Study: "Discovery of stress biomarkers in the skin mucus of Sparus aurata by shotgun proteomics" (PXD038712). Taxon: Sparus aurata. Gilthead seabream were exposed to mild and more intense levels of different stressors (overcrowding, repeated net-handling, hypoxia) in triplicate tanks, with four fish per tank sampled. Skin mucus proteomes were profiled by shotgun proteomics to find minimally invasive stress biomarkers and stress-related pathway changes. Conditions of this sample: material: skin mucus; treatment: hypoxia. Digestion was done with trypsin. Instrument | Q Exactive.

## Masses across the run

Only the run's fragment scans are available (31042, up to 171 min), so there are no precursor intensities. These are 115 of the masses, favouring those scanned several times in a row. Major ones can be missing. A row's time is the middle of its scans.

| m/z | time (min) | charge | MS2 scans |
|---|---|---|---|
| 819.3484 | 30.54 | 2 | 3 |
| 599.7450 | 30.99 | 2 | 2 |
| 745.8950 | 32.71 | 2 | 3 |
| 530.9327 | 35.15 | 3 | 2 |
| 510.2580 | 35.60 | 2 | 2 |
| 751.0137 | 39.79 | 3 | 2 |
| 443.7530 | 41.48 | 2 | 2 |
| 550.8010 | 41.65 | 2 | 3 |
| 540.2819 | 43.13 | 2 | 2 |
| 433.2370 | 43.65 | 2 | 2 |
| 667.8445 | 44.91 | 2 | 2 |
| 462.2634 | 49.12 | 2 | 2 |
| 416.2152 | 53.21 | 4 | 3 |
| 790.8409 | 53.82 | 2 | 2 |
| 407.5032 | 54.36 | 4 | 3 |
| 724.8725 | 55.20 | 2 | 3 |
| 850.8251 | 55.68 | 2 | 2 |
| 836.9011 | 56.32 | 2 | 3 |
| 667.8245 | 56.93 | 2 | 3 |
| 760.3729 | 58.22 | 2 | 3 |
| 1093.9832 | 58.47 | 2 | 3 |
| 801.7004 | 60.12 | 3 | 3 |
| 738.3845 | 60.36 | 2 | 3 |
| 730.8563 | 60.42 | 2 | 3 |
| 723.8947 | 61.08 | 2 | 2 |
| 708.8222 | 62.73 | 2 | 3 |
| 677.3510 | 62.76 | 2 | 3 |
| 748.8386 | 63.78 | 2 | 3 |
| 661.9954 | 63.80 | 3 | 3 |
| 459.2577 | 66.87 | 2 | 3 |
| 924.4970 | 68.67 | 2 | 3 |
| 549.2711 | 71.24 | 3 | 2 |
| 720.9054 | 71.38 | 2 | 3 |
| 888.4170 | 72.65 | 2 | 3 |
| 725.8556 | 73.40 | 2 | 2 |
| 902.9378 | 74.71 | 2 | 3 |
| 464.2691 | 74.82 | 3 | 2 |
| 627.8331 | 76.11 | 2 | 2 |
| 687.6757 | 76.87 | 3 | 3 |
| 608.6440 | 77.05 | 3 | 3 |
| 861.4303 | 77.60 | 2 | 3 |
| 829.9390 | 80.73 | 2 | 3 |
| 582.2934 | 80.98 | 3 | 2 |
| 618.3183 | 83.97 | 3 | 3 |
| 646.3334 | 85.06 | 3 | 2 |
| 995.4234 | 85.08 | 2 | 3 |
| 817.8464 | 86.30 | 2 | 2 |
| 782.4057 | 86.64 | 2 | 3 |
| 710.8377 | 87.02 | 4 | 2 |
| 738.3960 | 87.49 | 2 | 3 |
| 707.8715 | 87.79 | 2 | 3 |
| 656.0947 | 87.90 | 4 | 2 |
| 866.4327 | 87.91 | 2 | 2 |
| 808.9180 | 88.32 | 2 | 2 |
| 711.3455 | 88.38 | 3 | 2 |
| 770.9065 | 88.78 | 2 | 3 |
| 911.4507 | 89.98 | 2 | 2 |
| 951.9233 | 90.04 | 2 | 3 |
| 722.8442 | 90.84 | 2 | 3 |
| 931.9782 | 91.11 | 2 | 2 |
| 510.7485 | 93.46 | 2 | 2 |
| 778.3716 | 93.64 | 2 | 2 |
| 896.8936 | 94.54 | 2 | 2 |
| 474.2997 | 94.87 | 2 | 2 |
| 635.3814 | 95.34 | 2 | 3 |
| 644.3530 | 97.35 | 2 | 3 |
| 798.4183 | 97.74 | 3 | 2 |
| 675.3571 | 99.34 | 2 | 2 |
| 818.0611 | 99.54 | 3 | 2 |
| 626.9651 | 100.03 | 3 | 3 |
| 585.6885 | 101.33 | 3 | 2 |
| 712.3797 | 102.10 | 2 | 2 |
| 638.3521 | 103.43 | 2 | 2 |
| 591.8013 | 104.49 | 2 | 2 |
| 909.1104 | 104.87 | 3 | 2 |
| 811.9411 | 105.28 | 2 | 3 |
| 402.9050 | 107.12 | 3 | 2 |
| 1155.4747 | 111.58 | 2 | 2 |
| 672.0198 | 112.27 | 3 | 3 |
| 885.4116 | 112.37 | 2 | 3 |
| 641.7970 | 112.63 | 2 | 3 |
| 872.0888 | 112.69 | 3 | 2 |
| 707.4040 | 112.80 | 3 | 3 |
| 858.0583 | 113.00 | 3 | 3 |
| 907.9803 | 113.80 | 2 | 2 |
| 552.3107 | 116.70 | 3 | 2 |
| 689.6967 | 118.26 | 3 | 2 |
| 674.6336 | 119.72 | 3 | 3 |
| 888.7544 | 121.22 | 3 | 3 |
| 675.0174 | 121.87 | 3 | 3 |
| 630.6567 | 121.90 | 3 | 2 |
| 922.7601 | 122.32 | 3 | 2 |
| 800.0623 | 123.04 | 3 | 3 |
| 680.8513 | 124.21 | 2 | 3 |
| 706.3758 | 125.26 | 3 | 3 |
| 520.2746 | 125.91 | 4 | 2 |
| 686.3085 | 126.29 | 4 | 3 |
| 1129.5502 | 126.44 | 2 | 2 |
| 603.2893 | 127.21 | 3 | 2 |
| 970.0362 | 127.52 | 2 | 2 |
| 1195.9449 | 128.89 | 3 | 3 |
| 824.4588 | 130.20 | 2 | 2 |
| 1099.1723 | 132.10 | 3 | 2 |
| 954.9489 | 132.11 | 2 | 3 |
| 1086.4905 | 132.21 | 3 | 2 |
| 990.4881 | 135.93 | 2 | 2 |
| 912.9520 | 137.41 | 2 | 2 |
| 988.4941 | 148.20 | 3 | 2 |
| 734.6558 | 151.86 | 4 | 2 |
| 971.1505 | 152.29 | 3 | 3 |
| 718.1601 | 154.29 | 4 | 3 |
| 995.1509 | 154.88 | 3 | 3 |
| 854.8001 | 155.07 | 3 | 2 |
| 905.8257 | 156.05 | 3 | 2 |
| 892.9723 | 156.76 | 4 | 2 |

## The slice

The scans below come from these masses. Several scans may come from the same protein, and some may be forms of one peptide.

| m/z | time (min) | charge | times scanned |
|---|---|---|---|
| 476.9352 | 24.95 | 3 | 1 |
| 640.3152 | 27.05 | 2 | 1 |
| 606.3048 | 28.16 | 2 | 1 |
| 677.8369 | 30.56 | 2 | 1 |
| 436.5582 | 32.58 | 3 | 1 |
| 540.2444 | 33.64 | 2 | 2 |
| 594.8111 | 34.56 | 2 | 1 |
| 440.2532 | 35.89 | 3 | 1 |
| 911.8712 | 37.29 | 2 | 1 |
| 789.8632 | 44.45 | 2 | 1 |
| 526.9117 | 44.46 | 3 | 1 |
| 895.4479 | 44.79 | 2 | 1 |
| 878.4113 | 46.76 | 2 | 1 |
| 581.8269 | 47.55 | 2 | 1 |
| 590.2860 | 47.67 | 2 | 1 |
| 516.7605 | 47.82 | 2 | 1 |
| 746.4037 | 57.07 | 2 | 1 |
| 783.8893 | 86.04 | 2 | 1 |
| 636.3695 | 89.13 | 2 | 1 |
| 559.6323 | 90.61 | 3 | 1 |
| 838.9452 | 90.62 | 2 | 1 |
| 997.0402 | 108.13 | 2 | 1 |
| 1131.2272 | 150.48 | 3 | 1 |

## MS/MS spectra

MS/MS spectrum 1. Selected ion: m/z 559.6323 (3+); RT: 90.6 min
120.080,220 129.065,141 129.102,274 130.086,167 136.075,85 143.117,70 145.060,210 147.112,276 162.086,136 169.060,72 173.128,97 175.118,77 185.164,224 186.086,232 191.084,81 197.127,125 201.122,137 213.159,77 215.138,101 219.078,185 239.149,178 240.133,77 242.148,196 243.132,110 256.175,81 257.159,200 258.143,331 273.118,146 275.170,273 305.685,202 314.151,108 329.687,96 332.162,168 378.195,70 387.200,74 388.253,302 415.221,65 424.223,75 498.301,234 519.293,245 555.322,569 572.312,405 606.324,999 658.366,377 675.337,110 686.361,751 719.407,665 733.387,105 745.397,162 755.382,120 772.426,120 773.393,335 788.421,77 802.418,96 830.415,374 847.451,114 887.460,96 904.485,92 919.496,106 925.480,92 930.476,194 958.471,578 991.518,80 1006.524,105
Rank 1: VRLEGMSGQLSMLQK
How sure: 0.99
Protein: Lamin A (LMNA, A0A671W445)
Identified fragments: 120.080 b2-17(2+), 129.102 y1-18, 130.086 y1-17, 145.060 int SG, 147.112 y1, 173.128 int LS-28, 186.086 int GQ, 191.084 int MS-28, 201.122 int LS, 215.138 int LE-28, 219.078 int MS, 239.149 b2-17, 242.148 int QL, 243.132 int LE, 256.175 b2, 257.159 y2-18, 258.143 y2-17, 273.118 int SGQ, 275.170 y2, 314.151 int LSM-18, 332.162 int LSM, 378.195 b7-18(2+), 387.200 b7(2+), 388.253 y3, 498.301 b4, 519.293 y4, 555.322 b5, 606.324 y5, 658.366 a6, 686.361 b6, 719.407 y6, 745.397 a7, 755.382 b7-18, 773.393 b7, 802.418 a8, 830.415 b8, 887.460 y8-17, 904.485 y8, 930.476 a9, 958.471 b9, 991.518 y9

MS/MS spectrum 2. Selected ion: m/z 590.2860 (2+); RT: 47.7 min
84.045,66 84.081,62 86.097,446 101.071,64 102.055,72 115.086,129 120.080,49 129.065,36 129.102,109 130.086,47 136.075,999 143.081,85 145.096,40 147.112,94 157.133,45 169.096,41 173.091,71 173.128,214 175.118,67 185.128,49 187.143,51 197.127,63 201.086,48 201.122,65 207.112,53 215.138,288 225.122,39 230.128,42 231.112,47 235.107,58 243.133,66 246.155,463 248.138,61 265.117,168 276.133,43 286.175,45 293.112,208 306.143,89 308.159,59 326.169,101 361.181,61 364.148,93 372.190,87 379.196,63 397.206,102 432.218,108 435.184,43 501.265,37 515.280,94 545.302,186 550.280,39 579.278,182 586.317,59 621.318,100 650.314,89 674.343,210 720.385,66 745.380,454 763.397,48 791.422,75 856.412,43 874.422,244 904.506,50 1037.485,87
Rank 1: AAYEAELADAR
How sure: 0.99
Protein: Lamin A (LMNA, A0A671W445)
Identified fragments: 84.045 E-18 immonium, 86.097 L/I immonium, 102.055 E immonium, 115.086 a2, 136.075 Y immonium, 143.081 b2, 157.133 int LA-28, 173.091 int EA-28, 175.118 y1, 185.128 int LA, 201.086 int EA, 207.112 int AY-28, 215.138 int EL-28, 225.122 int EL-18, 235.107 int AY, 243.133 int EL, 246.155 y2, 265.117 int YE-28, 293.112 int YE, 306.143 b3, 361.181 y3, 364.148 int AYE, 432.218 y4, 435.184 b4, 545.302 y5, 674.343 y6, 745.380 y7, 856.412 y8-18, 874.422 y8, 1037.485 y9

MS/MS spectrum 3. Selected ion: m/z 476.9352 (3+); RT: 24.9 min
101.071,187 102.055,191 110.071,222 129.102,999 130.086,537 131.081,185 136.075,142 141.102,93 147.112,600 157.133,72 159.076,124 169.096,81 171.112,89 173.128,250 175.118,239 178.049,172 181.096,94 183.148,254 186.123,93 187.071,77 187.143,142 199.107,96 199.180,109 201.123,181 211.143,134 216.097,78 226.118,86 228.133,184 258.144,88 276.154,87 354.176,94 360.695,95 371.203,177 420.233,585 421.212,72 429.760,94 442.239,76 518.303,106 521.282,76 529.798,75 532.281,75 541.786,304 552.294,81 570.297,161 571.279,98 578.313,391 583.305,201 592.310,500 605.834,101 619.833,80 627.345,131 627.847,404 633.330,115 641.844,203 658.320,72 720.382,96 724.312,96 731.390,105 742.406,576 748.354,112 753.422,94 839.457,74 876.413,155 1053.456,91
Rank 1: RVDAENRLQTVK
How sure: 0.99
Protein: Lamin A (LMNA, A0A671W445)
Identified fragments: 101.071 Q immonium, 102.055 E immonium, 129.102 y1-18, 130.086 y1-17, 147.112 y1, 354.176 b3-17, 371.203 b3, 421.212 b7(2+), 429.760 y7(2+), 442.239 b4, 521.282 y9-17(2+), 529.798 y9(2+), 541.786 b9(2+), 571.279 b5, 578.313 y10-18(2+), 583.305 b10-18(2+), 592.310 b10(2+), 627.847 y11-18(2+), 633.330 b11-17(2+), 641.844 b11(2+)

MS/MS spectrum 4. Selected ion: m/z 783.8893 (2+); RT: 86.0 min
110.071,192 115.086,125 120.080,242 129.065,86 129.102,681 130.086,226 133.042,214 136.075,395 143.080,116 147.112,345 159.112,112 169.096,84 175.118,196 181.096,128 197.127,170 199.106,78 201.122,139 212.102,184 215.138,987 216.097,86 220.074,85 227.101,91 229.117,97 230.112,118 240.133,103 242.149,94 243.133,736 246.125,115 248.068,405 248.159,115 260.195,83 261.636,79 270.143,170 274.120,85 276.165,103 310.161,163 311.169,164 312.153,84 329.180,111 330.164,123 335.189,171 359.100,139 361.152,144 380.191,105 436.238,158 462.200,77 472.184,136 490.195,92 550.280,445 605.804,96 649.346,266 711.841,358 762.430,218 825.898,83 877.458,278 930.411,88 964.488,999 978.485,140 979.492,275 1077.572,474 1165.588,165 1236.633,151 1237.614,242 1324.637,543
Rank 1: IESC(+57.02)LSDLVNTSTK
How sure: 0.99
Protein: Conserved oligomeric Golgi complex subunit 4 (COG4, A0A671UC72)
Identified fragments: 129.102 y1-18, 130.086 y1-17, 133.042 C(cam) immonium, 147.112 y1, 201.122 int LS, 215.138 a2, 216.097 int NT, 220.074 int SC(+57.02)-28, 229.117 int DL, 243.133 b2, 246.125 int C(+57.02)L-28, 248.068 int SC(+57.02), 248.159 y2, 274.120 int C(+57.02)L, 312.153 b3-18, 330.164 b3, 335.189 y3, 361.152 int SC(+57.02)L, 436.238 y4, 462.200 a4, 472.184 b4-18, 490.195 b4, 550.280 y5, 649.346 y6, 762.430 y7, 877.458 y8, 964.488 y9, 1077.572 y10, 1324.637 y12

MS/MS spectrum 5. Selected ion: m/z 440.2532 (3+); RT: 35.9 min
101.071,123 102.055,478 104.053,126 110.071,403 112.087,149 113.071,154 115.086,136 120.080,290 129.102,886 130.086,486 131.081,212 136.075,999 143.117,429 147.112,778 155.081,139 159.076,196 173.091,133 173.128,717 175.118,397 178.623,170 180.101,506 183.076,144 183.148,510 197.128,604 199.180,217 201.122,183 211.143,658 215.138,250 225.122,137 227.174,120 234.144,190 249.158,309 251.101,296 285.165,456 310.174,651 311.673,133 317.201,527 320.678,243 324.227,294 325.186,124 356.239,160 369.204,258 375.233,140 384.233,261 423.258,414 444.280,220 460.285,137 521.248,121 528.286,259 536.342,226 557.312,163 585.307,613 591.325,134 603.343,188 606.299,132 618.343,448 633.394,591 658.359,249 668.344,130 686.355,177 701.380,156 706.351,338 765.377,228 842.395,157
Rank 1: RQVGSGTPIIYK
How sure: 0.99
Protein: Lamin A (LMNA, A0A671W445)
Identified fragments: 101.071 Q immonium, 112.087 R-17 immonium, 129.102 y1-18, 130.086 y1-17, 136.075 Y immonium, 147.112 y1, 285.165 b2, 310.174 y2, 317.201 y5(2+), 324.227 int PII, 356.239 a3, 384.233 b3, 423.258 y3, 528.286 b5, 536.342 y4, 557.312 a6, 585.307 b6, 633.394 y5, 658.359 a7, 668.344 b7-18, 686.355 b7

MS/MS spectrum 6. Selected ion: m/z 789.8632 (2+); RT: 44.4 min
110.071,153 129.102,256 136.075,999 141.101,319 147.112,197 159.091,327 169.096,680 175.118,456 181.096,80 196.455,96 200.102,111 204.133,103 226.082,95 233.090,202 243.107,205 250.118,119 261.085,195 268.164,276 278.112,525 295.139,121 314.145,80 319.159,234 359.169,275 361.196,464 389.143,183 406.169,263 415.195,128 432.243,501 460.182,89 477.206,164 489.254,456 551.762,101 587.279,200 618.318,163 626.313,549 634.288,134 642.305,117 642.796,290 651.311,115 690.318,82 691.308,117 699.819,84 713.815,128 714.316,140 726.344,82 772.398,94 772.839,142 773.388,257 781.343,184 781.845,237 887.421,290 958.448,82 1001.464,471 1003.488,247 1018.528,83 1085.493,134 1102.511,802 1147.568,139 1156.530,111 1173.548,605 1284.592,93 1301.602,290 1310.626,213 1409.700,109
Rank 1: YNQATNNFHQWR
How sure: 0.99
Protein: Vasodilator-stimulated phosphoprotein (vaspb, A0A671V2Q8)
Identified fragments: 110.071 H immonium, 136.075 Y immonium, 159.091 W immonium, 175.118 y1, 200.102 int QA, 243.107 int NQ, 250.118 a2, 261.085 b2-17, 278.112 b2, 314.145 int NQA, 361.196 y2, 389.143 b3-17, 406.169 b3, 460.182 b4-17, 477.206 b4, 489.254 y3, 551.762 y8(2+), 587.279 y9(2+), 626.313 y4, 642.305 y10-18(2+), 642.796 y10-17(2+), 651.311 y10(2+), 699.819 y11-17(2+), 781.343 p-17(2+), 781.845 p-17(2+)+i, 887.421 y6, 1001.464 y7, 1085.493 y8-17, 1102.511 y8, 1156.530 y9-17, 1173.548 y9, 1301.602 y10

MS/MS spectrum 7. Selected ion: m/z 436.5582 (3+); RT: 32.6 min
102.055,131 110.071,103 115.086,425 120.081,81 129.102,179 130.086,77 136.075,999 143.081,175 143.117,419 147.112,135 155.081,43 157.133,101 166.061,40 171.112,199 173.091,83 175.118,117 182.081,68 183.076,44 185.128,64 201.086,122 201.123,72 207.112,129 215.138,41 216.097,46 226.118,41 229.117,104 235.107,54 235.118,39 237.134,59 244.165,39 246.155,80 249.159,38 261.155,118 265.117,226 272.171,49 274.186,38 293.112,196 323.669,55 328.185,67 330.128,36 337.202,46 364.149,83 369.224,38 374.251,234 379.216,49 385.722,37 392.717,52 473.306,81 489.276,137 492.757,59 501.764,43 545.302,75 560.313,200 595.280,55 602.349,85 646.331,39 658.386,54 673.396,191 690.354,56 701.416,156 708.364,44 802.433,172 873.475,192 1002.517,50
Relative to scan 2, the neutral mass is about 128.10 Da heavier. The peaks in common include scan 2's b2. Moved by the same mass: that scan's y2 to 374.251 (y3 here), y3 to 489.276 (y4 here), y4 to 560.313 (y5 here), y5 to 673.396 (y6 here), y6 to 802.433 (y7 here).
Rank 1: AAYEAELADARK
How sure: 0.99
Protein: Lamin A (LMNA, A0A671W445)
Identified fragments: 102.055 E immonium, 115.086 a2, 129.102 y1-18, 130.086 y1-17, 136.075 Y immonium, 143.081 b2, 147.112 y1, 157.133 int LA-28, 173.091 int EA-28, 183.076 int EA-18, 185.128 int LA, 201.086 int EA, 207.112 int AY-28, 235.107 int AY, 265.117 int YE-28, 293.112 int YE, 330.128 int EAE, 337.202 y6(2+), 364.149 int AYE, 374.251 y3, 392.717 y7-18(2+), 489.276 y4, 492.757 y9-18(2+), 501.764 y9(2+), 560.313 y5, 673.396 y6, 802.433 y7, 873.475 y8, 1002.517 y9

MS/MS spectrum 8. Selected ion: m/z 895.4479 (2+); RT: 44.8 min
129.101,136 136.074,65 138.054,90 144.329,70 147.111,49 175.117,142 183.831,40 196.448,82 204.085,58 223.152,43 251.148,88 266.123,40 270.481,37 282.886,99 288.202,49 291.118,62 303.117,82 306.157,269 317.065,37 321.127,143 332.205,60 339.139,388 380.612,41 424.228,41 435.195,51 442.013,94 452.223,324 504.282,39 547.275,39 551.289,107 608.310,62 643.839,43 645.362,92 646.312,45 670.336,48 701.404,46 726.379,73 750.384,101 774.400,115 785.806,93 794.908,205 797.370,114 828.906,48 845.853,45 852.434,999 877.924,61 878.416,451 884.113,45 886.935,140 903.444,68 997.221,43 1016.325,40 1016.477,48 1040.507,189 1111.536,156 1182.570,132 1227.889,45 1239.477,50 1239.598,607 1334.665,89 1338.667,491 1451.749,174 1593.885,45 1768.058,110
Rank 1: NSHLVGAAHEELQQTR
How sure: 0.99
Protein: Lamin A (LMNA, A0A671W445)
Identified fragments: 175.117 y1, 223.152 int HL-28, 251.148 int HL, 321.127 b3-18, 339.139 b3, 424.228 a4, 435.195 b4-17, 452.223 b4, 547.275 y9-18(2+), 551.289 b5, 608.310 b6, 645.362 y5, 726.379 y13(2+), 750.384 b8, 774.400 y6, 794.908 y14(2+), 886.935 p-17(2+), 903.444 y7, 1016.477 b10, 1040.507 y8, 1111.536 y9, 1182.570 y10, 1239.598 y11, 1338.667 y12, 1451.749 y13

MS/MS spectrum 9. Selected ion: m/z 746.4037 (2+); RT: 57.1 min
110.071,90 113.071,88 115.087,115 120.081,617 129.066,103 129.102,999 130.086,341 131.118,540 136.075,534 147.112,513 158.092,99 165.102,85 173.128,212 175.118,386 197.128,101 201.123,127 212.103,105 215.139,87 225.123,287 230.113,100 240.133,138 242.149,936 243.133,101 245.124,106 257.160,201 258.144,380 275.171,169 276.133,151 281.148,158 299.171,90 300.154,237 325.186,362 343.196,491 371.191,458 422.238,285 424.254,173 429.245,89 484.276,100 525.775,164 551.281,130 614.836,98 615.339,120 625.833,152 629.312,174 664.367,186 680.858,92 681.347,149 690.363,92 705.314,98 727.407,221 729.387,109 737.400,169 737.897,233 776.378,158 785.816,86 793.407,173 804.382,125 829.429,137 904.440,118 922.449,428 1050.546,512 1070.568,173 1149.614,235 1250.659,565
Rank 1: LQTVKEELEFQK
How sure: 0.99
Protein: Lamin A (LMNA, A0A671W445)
Identified fragments: 120.081 F immonium, 129.102 y1-18, 130.086 y1-17, 147.112 y1, 173.128 int TV-28, 201.123 int TV, 212.103 int QT-18, 215.139 int EL-28, 225.123 b2-17, 230.113 int QT, 242.149 b2, 243.133 int EL, 257.160 y2-18, 258.144 y2-17, 275.171 y2, 276.133 int FQ, 325.186 b3-18, 343.196 b3, 422.238 y3, 424.254 b4-18, 525.775 y8(2+), 551.281 y4, 625.833 y10(2+), 664.367 y5, 680.858 y11-18(2+), 681.347 y11-17(2+), 737.400 p-18(2+), 737.897 p-17(2+), 776.378 y6-17, 793.407 y6, 904.440 y7-18, 922.449 y7, 1050.546 y8, 1070.568 b9, 1149.614 y9, 1250.659 y10

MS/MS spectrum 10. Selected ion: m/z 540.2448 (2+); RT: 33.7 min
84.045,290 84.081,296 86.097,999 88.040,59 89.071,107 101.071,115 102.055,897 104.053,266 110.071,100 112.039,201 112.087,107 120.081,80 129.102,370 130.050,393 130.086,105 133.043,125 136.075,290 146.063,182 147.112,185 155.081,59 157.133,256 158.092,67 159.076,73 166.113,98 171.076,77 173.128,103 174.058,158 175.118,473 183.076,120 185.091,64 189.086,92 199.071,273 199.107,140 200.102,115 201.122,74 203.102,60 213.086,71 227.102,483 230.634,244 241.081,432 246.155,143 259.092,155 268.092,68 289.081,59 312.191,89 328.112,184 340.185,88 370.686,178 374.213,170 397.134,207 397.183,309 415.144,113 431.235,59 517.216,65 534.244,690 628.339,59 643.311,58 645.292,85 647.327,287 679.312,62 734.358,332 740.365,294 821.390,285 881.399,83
Rank 1: (+42.01)-SESSIC(+57.02)QAR
How sure: 0.99
Protein: Vasodilator-stimulated phosphoprotein (vaspb, A0A671V2Q8)
Identified fragments: 84.045 E-18 immonium, 86.097 L/I immonium, 101.071 Q immonium, 102.055 a1, 112.087 R-17 immonium, 130.050 b1, 133.043 C(cam) immonium, 158.092 y1-17, 173.128 int SI-28, 175.118 y1, 200.102 int QA, 201.122 int SI, 241.081 b2-18, 246.155 y2, 259.092 b2, 328.112 b3-18, 374.213 y3, 415.144 b4-18, 517.216 y4-17, 534.244 y4, 647.327 y5, 734.358 y6, 821.390 y7

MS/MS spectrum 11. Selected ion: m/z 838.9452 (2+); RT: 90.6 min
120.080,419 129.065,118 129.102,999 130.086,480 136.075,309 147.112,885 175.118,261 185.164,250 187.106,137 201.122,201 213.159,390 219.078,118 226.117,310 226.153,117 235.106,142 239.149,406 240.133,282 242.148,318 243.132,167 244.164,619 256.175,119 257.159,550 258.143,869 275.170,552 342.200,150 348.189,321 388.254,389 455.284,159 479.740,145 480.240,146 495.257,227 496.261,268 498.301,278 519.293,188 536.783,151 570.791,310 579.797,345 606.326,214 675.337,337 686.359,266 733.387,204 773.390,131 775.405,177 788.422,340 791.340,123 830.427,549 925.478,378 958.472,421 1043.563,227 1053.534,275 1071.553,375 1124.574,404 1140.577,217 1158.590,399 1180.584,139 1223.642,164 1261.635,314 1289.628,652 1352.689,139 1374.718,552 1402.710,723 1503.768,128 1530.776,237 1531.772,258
Same neutral mass as scan 1, in a different charge state and at about the same time. The peaks in common include that scan's b6, b7, b9, y1, y2, y3, y4 and y5.
Rank 1: VRLEGMSGQLSMLQK
How sure: 0.99
Protein: Lamin A (LMNA, A0A671W445)
Identified fragments: 129.102 y1-18, 130.086 y1-17, 147.112 y1, 201.122 int LS, 219.078 int MS, 239.149 b2-17, 242.148 int QL, 243.132 int LE, 256.175 b2, 257.159 y2-18, 258.143 y2-17, 275.170 y2, 388.254 y3, 479.740 b9(2+), 480.240 b9(2+)+i, 496.261 y9(2+), 498.301 b4, 519.293 y4, 570.791 b11-18(2+), 579.797 b11(2+), 606.326 y5, 686.359 b6, 773.390 b7, 958.472 b9, 1043.563 a10, 1071.553 b10, 1140.577 b11-18, 1158.590 b11, 1261.635 a12, 1289.628 b12, 1374.718 a13, 1402.710 b13, 1530.776 b14, 1531.772 b14+i

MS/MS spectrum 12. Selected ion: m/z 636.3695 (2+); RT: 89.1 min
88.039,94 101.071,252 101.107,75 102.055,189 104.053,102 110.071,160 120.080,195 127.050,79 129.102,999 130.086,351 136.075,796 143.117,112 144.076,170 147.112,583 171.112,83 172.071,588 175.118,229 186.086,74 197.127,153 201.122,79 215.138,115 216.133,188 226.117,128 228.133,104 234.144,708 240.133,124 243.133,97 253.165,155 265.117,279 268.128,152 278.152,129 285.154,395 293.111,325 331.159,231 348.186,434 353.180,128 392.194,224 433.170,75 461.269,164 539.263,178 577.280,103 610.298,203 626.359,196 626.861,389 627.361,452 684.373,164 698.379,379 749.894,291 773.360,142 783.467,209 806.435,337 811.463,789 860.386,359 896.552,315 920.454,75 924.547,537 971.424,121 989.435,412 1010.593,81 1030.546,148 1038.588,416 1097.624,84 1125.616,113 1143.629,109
Rank 1: LRDLEALLNSK
How sure: 0.99
Protein: Lamin A (LMNA, A0A671W445)
Identified fragments: 88.039 D immonium, 101.107 K immonium, 102.055 E immonium, 129.102 y1-18, 130.086 y1-17, 147.112 y1, 216.133 y2-18, 234.144 y2, 253.165 b2-17, 331.159 y3-17, 348.186 y3, 461.269 y4, 627.361 p-18(2+), 698.379 b6, 783.467 a7, 811.463 b7, 896.552 a8, 924.547 b8, 1010.593 a9, 1038.588 b9, 1097.624 a10, 1125.616 b10
Likely also present: NGLESYAFNMK (2+), giving 172.071 b2, 278.152 y2, 285.154 b3, 392.194 y3, 539.263 y4, 610.298 y5, 773.360 y6, 860.386 y7, 989.435 y8

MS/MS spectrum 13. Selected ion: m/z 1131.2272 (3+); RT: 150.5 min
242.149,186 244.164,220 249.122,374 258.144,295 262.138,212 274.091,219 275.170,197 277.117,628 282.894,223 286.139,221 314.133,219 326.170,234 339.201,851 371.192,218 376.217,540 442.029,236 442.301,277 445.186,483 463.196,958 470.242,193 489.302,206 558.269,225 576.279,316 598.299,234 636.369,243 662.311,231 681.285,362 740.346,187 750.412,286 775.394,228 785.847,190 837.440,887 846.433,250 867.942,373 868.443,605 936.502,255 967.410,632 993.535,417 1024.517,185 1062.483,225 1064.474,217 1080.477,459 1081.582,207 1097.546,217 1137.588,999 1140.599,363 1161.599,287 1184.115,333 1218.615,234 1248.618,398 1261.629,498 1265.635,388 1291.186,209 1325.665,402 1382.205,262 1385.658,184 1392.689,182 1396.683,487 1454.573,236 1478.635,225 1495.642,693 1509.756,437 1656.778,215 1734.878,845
Rank 1: EFWLPDTFGYSAQLPQIMQGSGVSNFLTQK selected as M+2
How sure: 0.98
Protein: Alpha-mannosidase 2C1 (man2c1, A0A671UPM0)
Identified fragments: 242.149 int QL, 249.122 a2, 258.144 y2-17, 275.170 y2, 277.117 b2, 314.133 int PDT, 326.170 int LPD, 339.201 int QLP, 376.217 y3, 445.186 b3-18, 463.196 b3, 470.242 int PQIM, 489.302 y4, 558.269 b4-18, 576.279 b4, 598.299 int PQIMQ, 636.369 y5, 681.285 int PDTFGY, 750.412 y6, 837.440 y7, 867.942 y16(2+), 868.443 y16(2+)+i, 936.502 y8, 993.535 y9, 1137.588 y11, 1248.618 y12-17, 1265.635 y12, 1396.683 y13, 1509.756 y14, 1734.878 y16

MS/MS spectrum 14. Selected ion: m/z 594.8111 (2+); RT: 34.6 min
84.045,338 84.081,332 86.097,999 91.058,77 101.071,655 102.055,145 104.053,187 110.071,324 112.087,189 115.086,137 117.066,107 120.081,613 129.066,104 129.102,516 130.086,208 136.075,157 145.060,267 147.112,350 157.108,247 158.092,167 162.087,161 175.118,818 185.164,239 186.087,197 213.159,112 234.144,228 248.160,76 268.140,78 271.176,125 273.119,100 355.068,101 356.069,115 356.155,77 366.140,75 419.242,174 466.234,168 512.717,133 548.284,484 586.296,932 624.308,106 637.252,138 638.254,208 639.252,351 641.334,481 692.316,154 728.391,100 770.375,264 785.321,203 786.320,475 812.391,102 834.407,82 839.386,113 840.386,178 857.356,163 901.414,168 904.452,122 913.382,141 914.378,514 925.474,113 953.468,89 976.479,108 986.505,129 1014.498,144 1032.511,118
Rank 1: RQLQDEMLR
How sure: 0.99
Protein: Lamin A (LMNA, A0A671W445)
Identified fragments: 84.045 E-18 immonium, 86.097 L/I immonium, 101.071 Q immonium, 102.055 E immonium, 104.053 M immonium, 112.087 R-17 immonium, 157.108 y1-18, 158.092 y1-17, 175.118 y1, 268.140 b2-17, 271.176 y2-17, 419.242 y3, 548.284 y4, 586.296 p-17(2+), 624.308 b5-17, 641.334 b5, 770.375 b6, 901.414 b7, 904.452 y7, 986.505 a8, 1014.498 b8, 1032.511 y8

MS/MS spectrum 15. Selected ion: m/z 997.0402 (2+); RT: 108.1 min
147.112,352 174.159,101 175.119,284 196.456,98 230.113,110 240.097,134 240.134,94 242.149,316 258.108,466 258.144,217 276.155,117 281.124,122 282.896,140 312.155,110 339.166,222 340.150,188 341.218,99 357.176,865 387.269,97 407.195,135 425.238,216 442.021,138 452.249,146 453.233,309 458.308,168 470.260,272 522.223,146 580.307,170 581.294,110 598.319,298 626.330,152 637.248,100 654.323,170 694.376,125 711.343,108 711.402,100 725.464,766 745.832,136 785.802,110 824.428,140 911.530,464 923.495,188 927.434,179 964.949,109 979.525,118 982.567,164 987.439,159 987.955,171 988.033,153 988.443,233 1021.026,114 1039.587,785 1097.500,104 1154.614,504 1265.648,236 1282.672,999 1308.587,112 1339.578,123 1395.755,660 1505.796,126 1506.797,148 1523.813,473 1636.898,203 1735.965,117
Rank 1: QEVIQIQDGAGEPAVALVR
How sure: 0.99
Protein: Alpha-mannosidase 2C1 (man2c1, A0A671UPM0)
Identified fragments: 175.119 y1, 230.113 a2, 240.097 b2-18, 242.149 int IQ, 258.108 b2, 339.166 b3-18, 340.150 b3-17, 341.218 int VIQ, 357.176 b3, 387.269 y3, 452.249 b4-18, 453.233 b4-17, 458.308 y4, 470.260 b4, 580.307 b5-18, 581.294 b5-17, 598.319 b5, 694.376 b6-17, 711.402 b6, 725.464 y7, 911.530 y9, 982.567 y10, 988.033 p-18(2+), 1039.587 y11, 1154.614 y12, 1265.648 y13-17, 1282.672 y13, 1395.755 y14, 1505.796 y15-18, 1506.797 y15-17, 1523.813 y15, 1636.898 y16, 1735.965 y17

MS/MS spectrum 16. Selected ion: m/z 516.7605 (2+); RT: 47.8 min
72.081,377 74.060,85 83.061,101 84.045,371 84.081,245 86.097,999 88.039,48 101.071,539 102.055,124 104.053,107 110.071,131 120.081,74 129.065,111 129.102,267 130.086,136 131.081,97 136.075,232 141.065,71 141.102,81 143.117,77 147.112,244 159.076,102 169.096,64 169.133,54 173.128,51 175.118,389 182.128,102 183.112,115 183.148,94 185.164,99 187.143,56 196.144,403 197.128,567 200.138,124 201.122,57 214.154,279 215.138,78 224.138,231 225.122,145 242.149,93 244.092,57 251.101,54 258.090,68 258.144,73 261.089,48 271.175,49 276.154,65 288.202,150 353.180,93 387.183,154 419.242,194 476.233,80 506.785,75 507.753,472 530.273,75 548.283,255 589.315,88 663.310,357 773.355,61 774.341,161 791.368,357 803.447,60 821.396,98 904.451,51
Compared with scan 14, this peptide measures about 156.10 Da lighter. The peaks in common include scan 14's y1, y3, y4 and y7.
Rank 1: QLQDEMLR
How sure: 0.99
Protein: Lamin A (LMNA, A0A671W445)
Identified fragments: 84.045 E-18 immonium, 86.097 L/I immonium, 88.039 D immonium, 101.071 a1, 102.055 E immonium, 104.053 M immonium, 175.118 y1, 214.154 a2, 224.138 b2-18, 225.122 b2-17, 242.149 b2, 244.092 int QD, 261.089 int EM, 271.175 y2-17, 288.202 y2, 353.180 b3-17, 387.183 y6-18(2+), 419.242 y3, 507.753 p-18(2+), 530.273 y4-18, 548.283 y4, 663.310 y5, 773.355 y6-18, 774.341 y6-17, 791.368 y6, 904.451 y7

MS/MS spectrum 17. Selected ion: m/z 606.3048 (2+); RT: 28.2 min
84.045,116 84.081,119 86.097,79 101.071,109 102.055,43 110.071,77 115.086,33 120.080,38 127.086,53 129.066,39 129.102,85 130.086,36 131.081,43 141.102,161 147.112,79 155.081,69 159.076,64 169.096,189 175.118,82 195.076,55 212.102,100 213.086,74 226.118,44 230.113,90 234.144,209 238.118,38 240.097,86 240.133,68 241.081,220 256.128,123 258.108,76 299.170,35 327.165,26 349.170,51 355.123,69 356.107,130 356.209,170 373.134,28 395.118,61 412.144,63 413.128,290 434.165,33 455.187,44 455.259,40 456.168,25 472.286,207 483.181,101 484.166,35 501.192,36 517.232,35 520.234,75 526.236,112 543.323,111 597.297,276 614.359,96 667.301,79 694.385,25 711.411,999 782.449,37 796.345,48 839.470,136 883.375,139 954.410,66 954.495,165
Rank 1: QEDGAPAAPISR
How sure: 0.99
Protein: Vasodilator-stimulated phosphoprotein (vaspb, A0A671V2Q8)
Identified fragments: 84.045 E-18 immonium, 86.097 L/I immonium, 101.071 a1, 102.055 E immonium, 129.066 int GA, 141.102 int AP-28, 169.096 int AP, 175.118 y1, 226.118 int GAP, 230.113 a2, 240.097 b2-18, 240.133 int APA, 241.081 b2-17, 258.108 b2, 299.170 y6-17(2+), 355.123 b3-18, 356.107 b3-17, 356.209 y7(2+), 373.134 b3, 412.144 b4-18, 413.128 b4-17, 455.259 y4-17, 472.286 y4, 483.181 b5-18, 484.166 b5-17, 501.192 b5, 543.323 y5, 597.297 p-18(2+), 614.359 y6, 694.385 y7-17, 711.411 y7, 782.449 y8, 839.470 y9, 954.495 y10

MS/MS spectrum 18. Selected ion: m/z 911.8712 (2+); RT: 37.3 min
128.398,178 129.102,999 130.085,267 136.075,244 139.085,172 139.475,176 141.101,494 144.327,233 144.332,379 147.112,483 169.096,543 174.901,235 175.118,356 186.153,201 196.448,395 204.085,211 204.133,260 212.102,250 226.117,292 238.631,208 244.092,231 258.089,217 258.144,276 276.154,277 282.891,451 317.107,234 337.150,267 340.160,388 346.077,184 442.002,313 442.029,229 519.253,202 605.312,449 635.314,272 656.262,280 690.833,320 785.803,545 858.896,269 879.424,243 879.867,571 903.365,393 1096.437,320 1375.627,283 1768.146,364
Rank 1: PAGNSNDAGGM(+15.99)DDTDLEK
How sure: 0.90
Protein: Vasodilator-stimulated phosphoprotein (vaspb, A0A671V2Q8)
Identified fragments: 129.102 y1-18, 130.085 y1-17, 141.101 a2, 147.112 y1, 169.096 b2, 226.117 b3, 244.092 int DAG, 258.144 y2-18, 276.154 y2, 317.107 int SND, 340.160 b4, 605.312 y5, 656.262 b7, 879.867 p-64(2+), 1096.437 y10

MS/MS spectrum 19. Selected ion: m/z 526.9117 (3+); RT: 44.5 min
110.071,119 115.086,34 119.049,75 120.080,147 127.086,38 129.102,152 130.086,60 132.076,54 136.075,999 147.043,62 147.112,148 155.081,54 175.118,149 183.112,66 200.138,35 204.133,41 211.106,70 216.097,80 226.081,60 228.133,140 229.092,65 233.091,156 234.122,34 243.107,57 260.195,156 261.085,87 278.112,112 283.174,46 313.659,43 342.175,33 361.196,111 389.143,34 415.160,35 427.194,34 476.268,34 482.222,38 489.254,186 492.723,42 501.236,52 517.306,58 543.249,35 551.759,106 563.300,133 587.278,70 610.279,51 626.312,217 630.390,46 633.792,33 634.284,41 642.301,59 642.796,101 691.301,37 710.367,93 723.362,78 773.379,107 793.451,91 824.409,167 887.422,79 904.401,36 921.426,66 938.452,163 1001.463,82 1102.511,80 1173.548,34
The same neutral mass as scan 6, at another charge and at about the same time. Recurring here: scan 6's y3, y4, y6, y7, y8, y8(2+), y9 and y9(2+).
Rank 1: YNQATNNFHQWR
How sure: 0.99
Protein: Vasodilator-stimulated phosphoprotein (vaspb, A0A671V2Q8)
Identified fragments: 110.071 H immonium, 120.080 F immonium, 136.075 Y immonium, 175.118 y1, 216.097 int TN, 229.092 int NN, 243.107 int NQ, 261.085 b2-17, 278.112 b2, 313.659 y4(2+), 361.196 y2, 389.143 b3-17, 489.254 y3, 492.723 y7-17(2+), 501.236 y7(2+), 543.249 y8-17(2+), 551.759 y8(2+), 587.278 y9(2+), 626.312 y4, 642.301 y10-18(2+), 642.796 y10-17(2+), 773.379 y5, 887.422 y6, 1001.463 y7, 1102.511 y8, 1173.548 y9

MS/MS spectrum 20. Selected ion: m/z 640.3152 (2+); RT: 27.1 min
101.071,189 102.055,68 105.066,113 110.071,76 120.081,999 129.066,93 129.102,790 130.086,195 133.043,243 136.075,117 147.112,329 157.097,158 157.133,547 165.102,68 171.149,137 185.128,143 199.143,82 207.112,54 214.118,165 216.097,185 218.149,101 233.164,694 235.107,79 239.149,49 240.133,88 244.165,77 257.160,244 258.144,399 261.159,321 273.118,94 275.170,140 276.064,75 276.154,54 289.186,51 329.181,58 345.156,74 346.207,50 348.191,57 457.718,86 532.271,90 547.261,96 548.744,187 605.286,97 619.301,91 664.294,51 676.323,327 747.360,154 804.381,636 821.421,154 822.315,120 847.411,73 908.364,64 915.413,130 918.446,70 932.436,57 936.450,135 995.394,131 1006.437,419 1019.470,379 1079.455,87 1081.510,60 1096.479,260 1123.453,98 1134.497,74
Rank 1: LFSQGAGSGEQAK
How sure: 0.99
Protein: Conserved oligomeric Golgi complex subunit 4 (COG4, A0A671UC72)
Identified fragments: 101.071 Q immonium, 102.055 E immonium, 120.081 F immonium, 129.066 int GA, 129.102 y1-18, 130.086 y1-17, 147.112 y1, 207.112 int FS-28, 216.097 int SQ, 218.149 y2, 233.164 a2, 235.107 int FS, 261.159 b2, 273.118 int SQG, 329.181 y3-17, 346.207 y3, 348.191 b3, 457.718 y10-18(2+), 532.271 y5, 619.301 y6, 676.323 y7, 747.360 y8, 804.381 y9, 915.413 y10-17, 932.436 y10, 1019.470 y11
Likely also present: ALC(+57.02)DFRQDQK (2+), giving 185.128 b2, 275.170 y2, 345.156 b3, 821.421 y6, 936.450 y7, 1006.437 b8, 1096.479 y8, 1134.497 b9

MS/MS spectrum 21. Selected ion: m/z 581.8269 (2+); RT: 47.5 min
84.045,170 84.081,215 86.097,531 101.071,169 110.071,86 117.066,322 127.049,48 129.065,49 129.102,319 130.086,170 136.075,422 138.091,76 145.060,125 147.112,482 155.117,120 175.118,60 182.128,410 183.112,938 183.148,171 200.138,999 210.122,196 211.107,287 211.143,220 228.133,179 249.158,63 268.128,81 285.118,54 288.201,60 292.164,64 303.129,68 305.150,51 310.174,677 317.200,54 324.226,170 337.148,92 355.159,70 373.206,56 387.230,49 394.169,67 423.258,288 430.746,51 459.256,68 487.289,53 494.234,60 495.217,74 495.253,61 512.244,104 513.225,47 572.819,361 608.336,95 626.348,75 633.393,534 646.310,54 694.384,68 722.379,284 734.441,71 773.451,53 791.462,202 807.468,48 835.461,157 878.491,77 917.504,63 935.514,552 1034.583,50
Against scan 5, the neutral mass is about 156.10 Da lighter. Shared peaks include scan 5's y1, y2, y3, y5 and y5(2+). Moved by the same mass: scan 5's b3 to 228.133 (b2 here).
Rank 1: QVGSGTPIIYK
How sure: 0.99
Protein: Lamin A (LMNA, A0A671W445)
Identified fragments: 84.045 Q-17 immonium, 84.081 K-17 immonium, 86.097 L/I immonium, 101.071 a1, 117.066 int GS-28, 127.049 int GS-18, 129.102 y1-18, 130.086 y1-17, 136.075 Y immonium, 145.060 int GS, 147.112 y1, 183.148 int PI-28, 200.138 a2, 210.122 b2-18, 211.107 b2-17, 211.143 int PI, 228.133 b2, 268.128 b3-17, 292.164 y2-18, 303.129 int GSGT, 310.174 y2, 317.200 y5(2+), 324.226 int PII, 355.159 b4-17, 387.230 y7-18(2+), 423.258 y3, 430.746 y8-18(2+), 459.256 y9-18(2+), 487.289 int PIIY, 512.244 b6-18, 513.225 b6-17, 572.819 p-18(2+), 633.393 y5, 722.379 b8-18, 734.441 y6, 773.451 y7-18, 791.462 y7, 835.461 b9-18, 878.491 y8, 917.504 y9-18, 935.514 y9, 1034.583 y10

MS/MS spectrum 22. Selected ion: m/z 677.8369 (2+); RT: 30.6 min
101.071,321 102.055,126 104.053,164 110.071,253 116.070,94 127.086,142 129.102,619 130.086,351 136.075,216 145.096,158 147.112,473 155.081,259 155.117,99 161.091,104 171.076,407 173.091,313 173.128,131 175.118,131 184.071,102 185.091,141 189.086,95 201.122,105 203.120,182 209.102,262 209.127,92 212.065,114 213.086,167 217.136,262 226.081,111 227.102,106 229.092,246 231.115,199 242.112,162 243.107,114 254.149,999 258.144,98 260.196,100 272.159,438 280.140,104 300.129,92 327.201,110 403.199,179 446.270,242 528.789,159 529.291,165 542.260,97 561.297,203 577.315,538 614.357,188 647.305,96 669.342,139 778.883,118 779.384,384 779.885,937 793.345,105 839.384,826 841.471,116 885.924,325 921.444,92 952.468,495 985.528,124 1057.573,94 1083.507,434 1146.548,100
Rank 1: ATVMIYDDGNKK
How sure: 0.99
Protein: Vasodilator-stimulated phosphoprotein (vaspb, A0A671V2Q8)
Identified fragments: 104.053 M immonium, 129.102 y1-18, 130.086 y1-17, 136.075 Y immonium, 145.096 a2, 147.112 y1, 155.081 b2-18, 173.091 b2, 254.149 b3-18, 272.159 b3, 403.199 b4, 446.270 y4, 542.260 y9(2+), 561.297 y5, 839.384 y7, 952.468 y8, 1083.507 y9

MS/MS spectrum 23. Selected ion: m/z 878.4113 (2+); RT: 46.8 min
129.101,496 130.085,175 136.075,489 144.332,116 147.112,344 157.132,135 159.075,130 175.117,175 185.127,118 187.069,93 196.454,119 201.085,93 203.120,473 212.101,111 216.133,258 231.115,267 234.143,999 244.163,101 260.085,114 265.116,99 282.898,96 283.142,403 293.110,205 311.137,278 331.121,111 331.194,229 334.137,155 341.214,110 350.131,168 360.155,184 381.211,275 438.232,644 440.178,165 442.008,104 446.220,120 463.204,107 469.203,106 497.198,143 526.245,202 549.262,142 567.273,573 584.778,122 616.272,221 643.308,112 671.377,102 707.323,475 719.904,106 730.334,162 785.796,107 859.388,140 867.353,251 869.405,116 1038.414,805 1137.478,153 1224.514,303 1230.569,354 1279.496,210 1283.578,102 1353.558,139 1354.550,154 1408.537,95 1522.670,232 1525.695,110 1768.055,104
Rank 1: MVELDSGRQVDYESK
How sure: 0.99
Protein: Lamin A (LMNA, A0A671W445)
Identified fragments: 129.101 y1-18, 130.085 y1-17, 136.075 Y immonium, 147.112 y1, 203.120 a2, 216.133 y2-18, 231.115 b2, 234.143 y2, 260.085 int DSG, 360.155 b3, 526.245 y4, 584.778 y10(2+), 869.405 p-18(2+), 1230.569 b11, 1283.578 y11, 1522.670 b13, 1525.695 y13
Likely also present: ASGDAESVGNC(+57.02)PFC(+57.02)QR (2+), giving 159.075 b2, 175.117 y1, 331.121 b4, 463.204 y3, 707.323 y5, 867.353 y6, 1038.414 y8, 1137.478 y9, 1224.514 y10, 1353.558 y11

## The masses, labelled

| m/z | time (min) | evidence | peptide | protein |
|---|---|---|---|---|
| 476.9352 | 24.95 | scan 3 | RVDAENRLQTVK | LMNA |
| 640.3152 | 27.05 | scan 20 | LFSQGAGSGEQAK | COG4 |
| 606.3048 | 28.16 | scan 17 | QEDGAPAAPISR | vaspb |
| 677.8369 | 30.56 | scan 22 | ATVMIYDDGNKK | vaspb |
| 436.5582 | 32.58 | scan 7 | AAYEAELADARK | LMNA |
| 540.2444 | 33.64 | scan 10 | (+42.01)-SESSIC(+57.02)QAR | vaspb |
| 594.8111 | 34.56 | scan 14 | RQLQDEMLR | LMNA |
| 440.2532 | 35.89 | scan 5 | RQVGSGTPIIYK | LMNA |
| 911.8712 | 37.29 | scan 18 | PAGNSNDAGGM(+15.99)DDTDLEK | vaspb |
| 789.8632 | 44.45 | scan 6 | YNQATNNFHQWR | vaspb |
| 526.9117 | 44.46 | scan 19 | YNQATNNFHQWR | vaspb |
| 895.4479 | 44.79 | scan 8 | NSHLVGAAHEELQQTR | LMNA |
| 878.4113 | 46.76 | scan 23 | MVELDSGRQVDYESK | LMNA |
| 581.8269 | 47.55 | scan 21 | QVGSGTPIIYK | LMNA |
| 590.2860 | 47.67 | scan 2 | AAYEAELADAR | LMNA |
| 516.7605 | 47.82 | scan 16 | QLQDEMLR | LMNA |
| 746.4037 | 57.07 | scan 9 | LQTVKEELEFQK | LMNA |
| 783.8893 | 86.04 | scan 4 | IESC(+57.02)LSDLVNTSTK | COG4 |
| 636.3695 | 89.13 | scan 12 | LRDLEALLNSK | LMNA |
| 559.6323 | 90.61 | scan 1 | VRLEGMSGQLSMLQK | LMNA |
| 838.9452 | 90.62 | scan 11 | VRLEGMSGQLSMLQK | LMNA |
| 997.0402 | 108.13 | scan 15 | QEVIQIQDGAGEPAVALVR | man2c1 |
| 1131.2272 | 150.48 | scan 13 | EFWLPDTFGYSAQLPQIMQGSGVSNFLTQK selected as M+2 | man2c1 |

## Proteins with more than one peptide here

- Scans 1, 2, 3, 5, 7, 8, 9, 11, 12, 14, 16, 21 and 23: 12 peptides of Lamin A (LMNA, A0A671W445). These scans cover residues 72-83, 127-137, 174-201, 219-233, 274-304 and 497-508 of its 651 residues.
- Scans 4 and 20: 2 peptides of Conserved oligomeric Golgi complex subunit 4 (COG4, A0A671UC72). These scans cover residues 561-587 of its 773 residues.
- Scans 6, 10, 17, 18, 19 and 22: 5 peptides of Vasodilator-stimulated phosphoprotein (vaspb, A0A671V2Q8). These scans cover residues 2-22, 72-83, 268-279 and 376-393 of its 426 residues.
- Scans 13 and 15: 2 peptides of Alpha-mannosidase 2C1 (man2c1, A0A671UPM0). These scans cover residues 368-397 and 633-651 of its 1023 residues.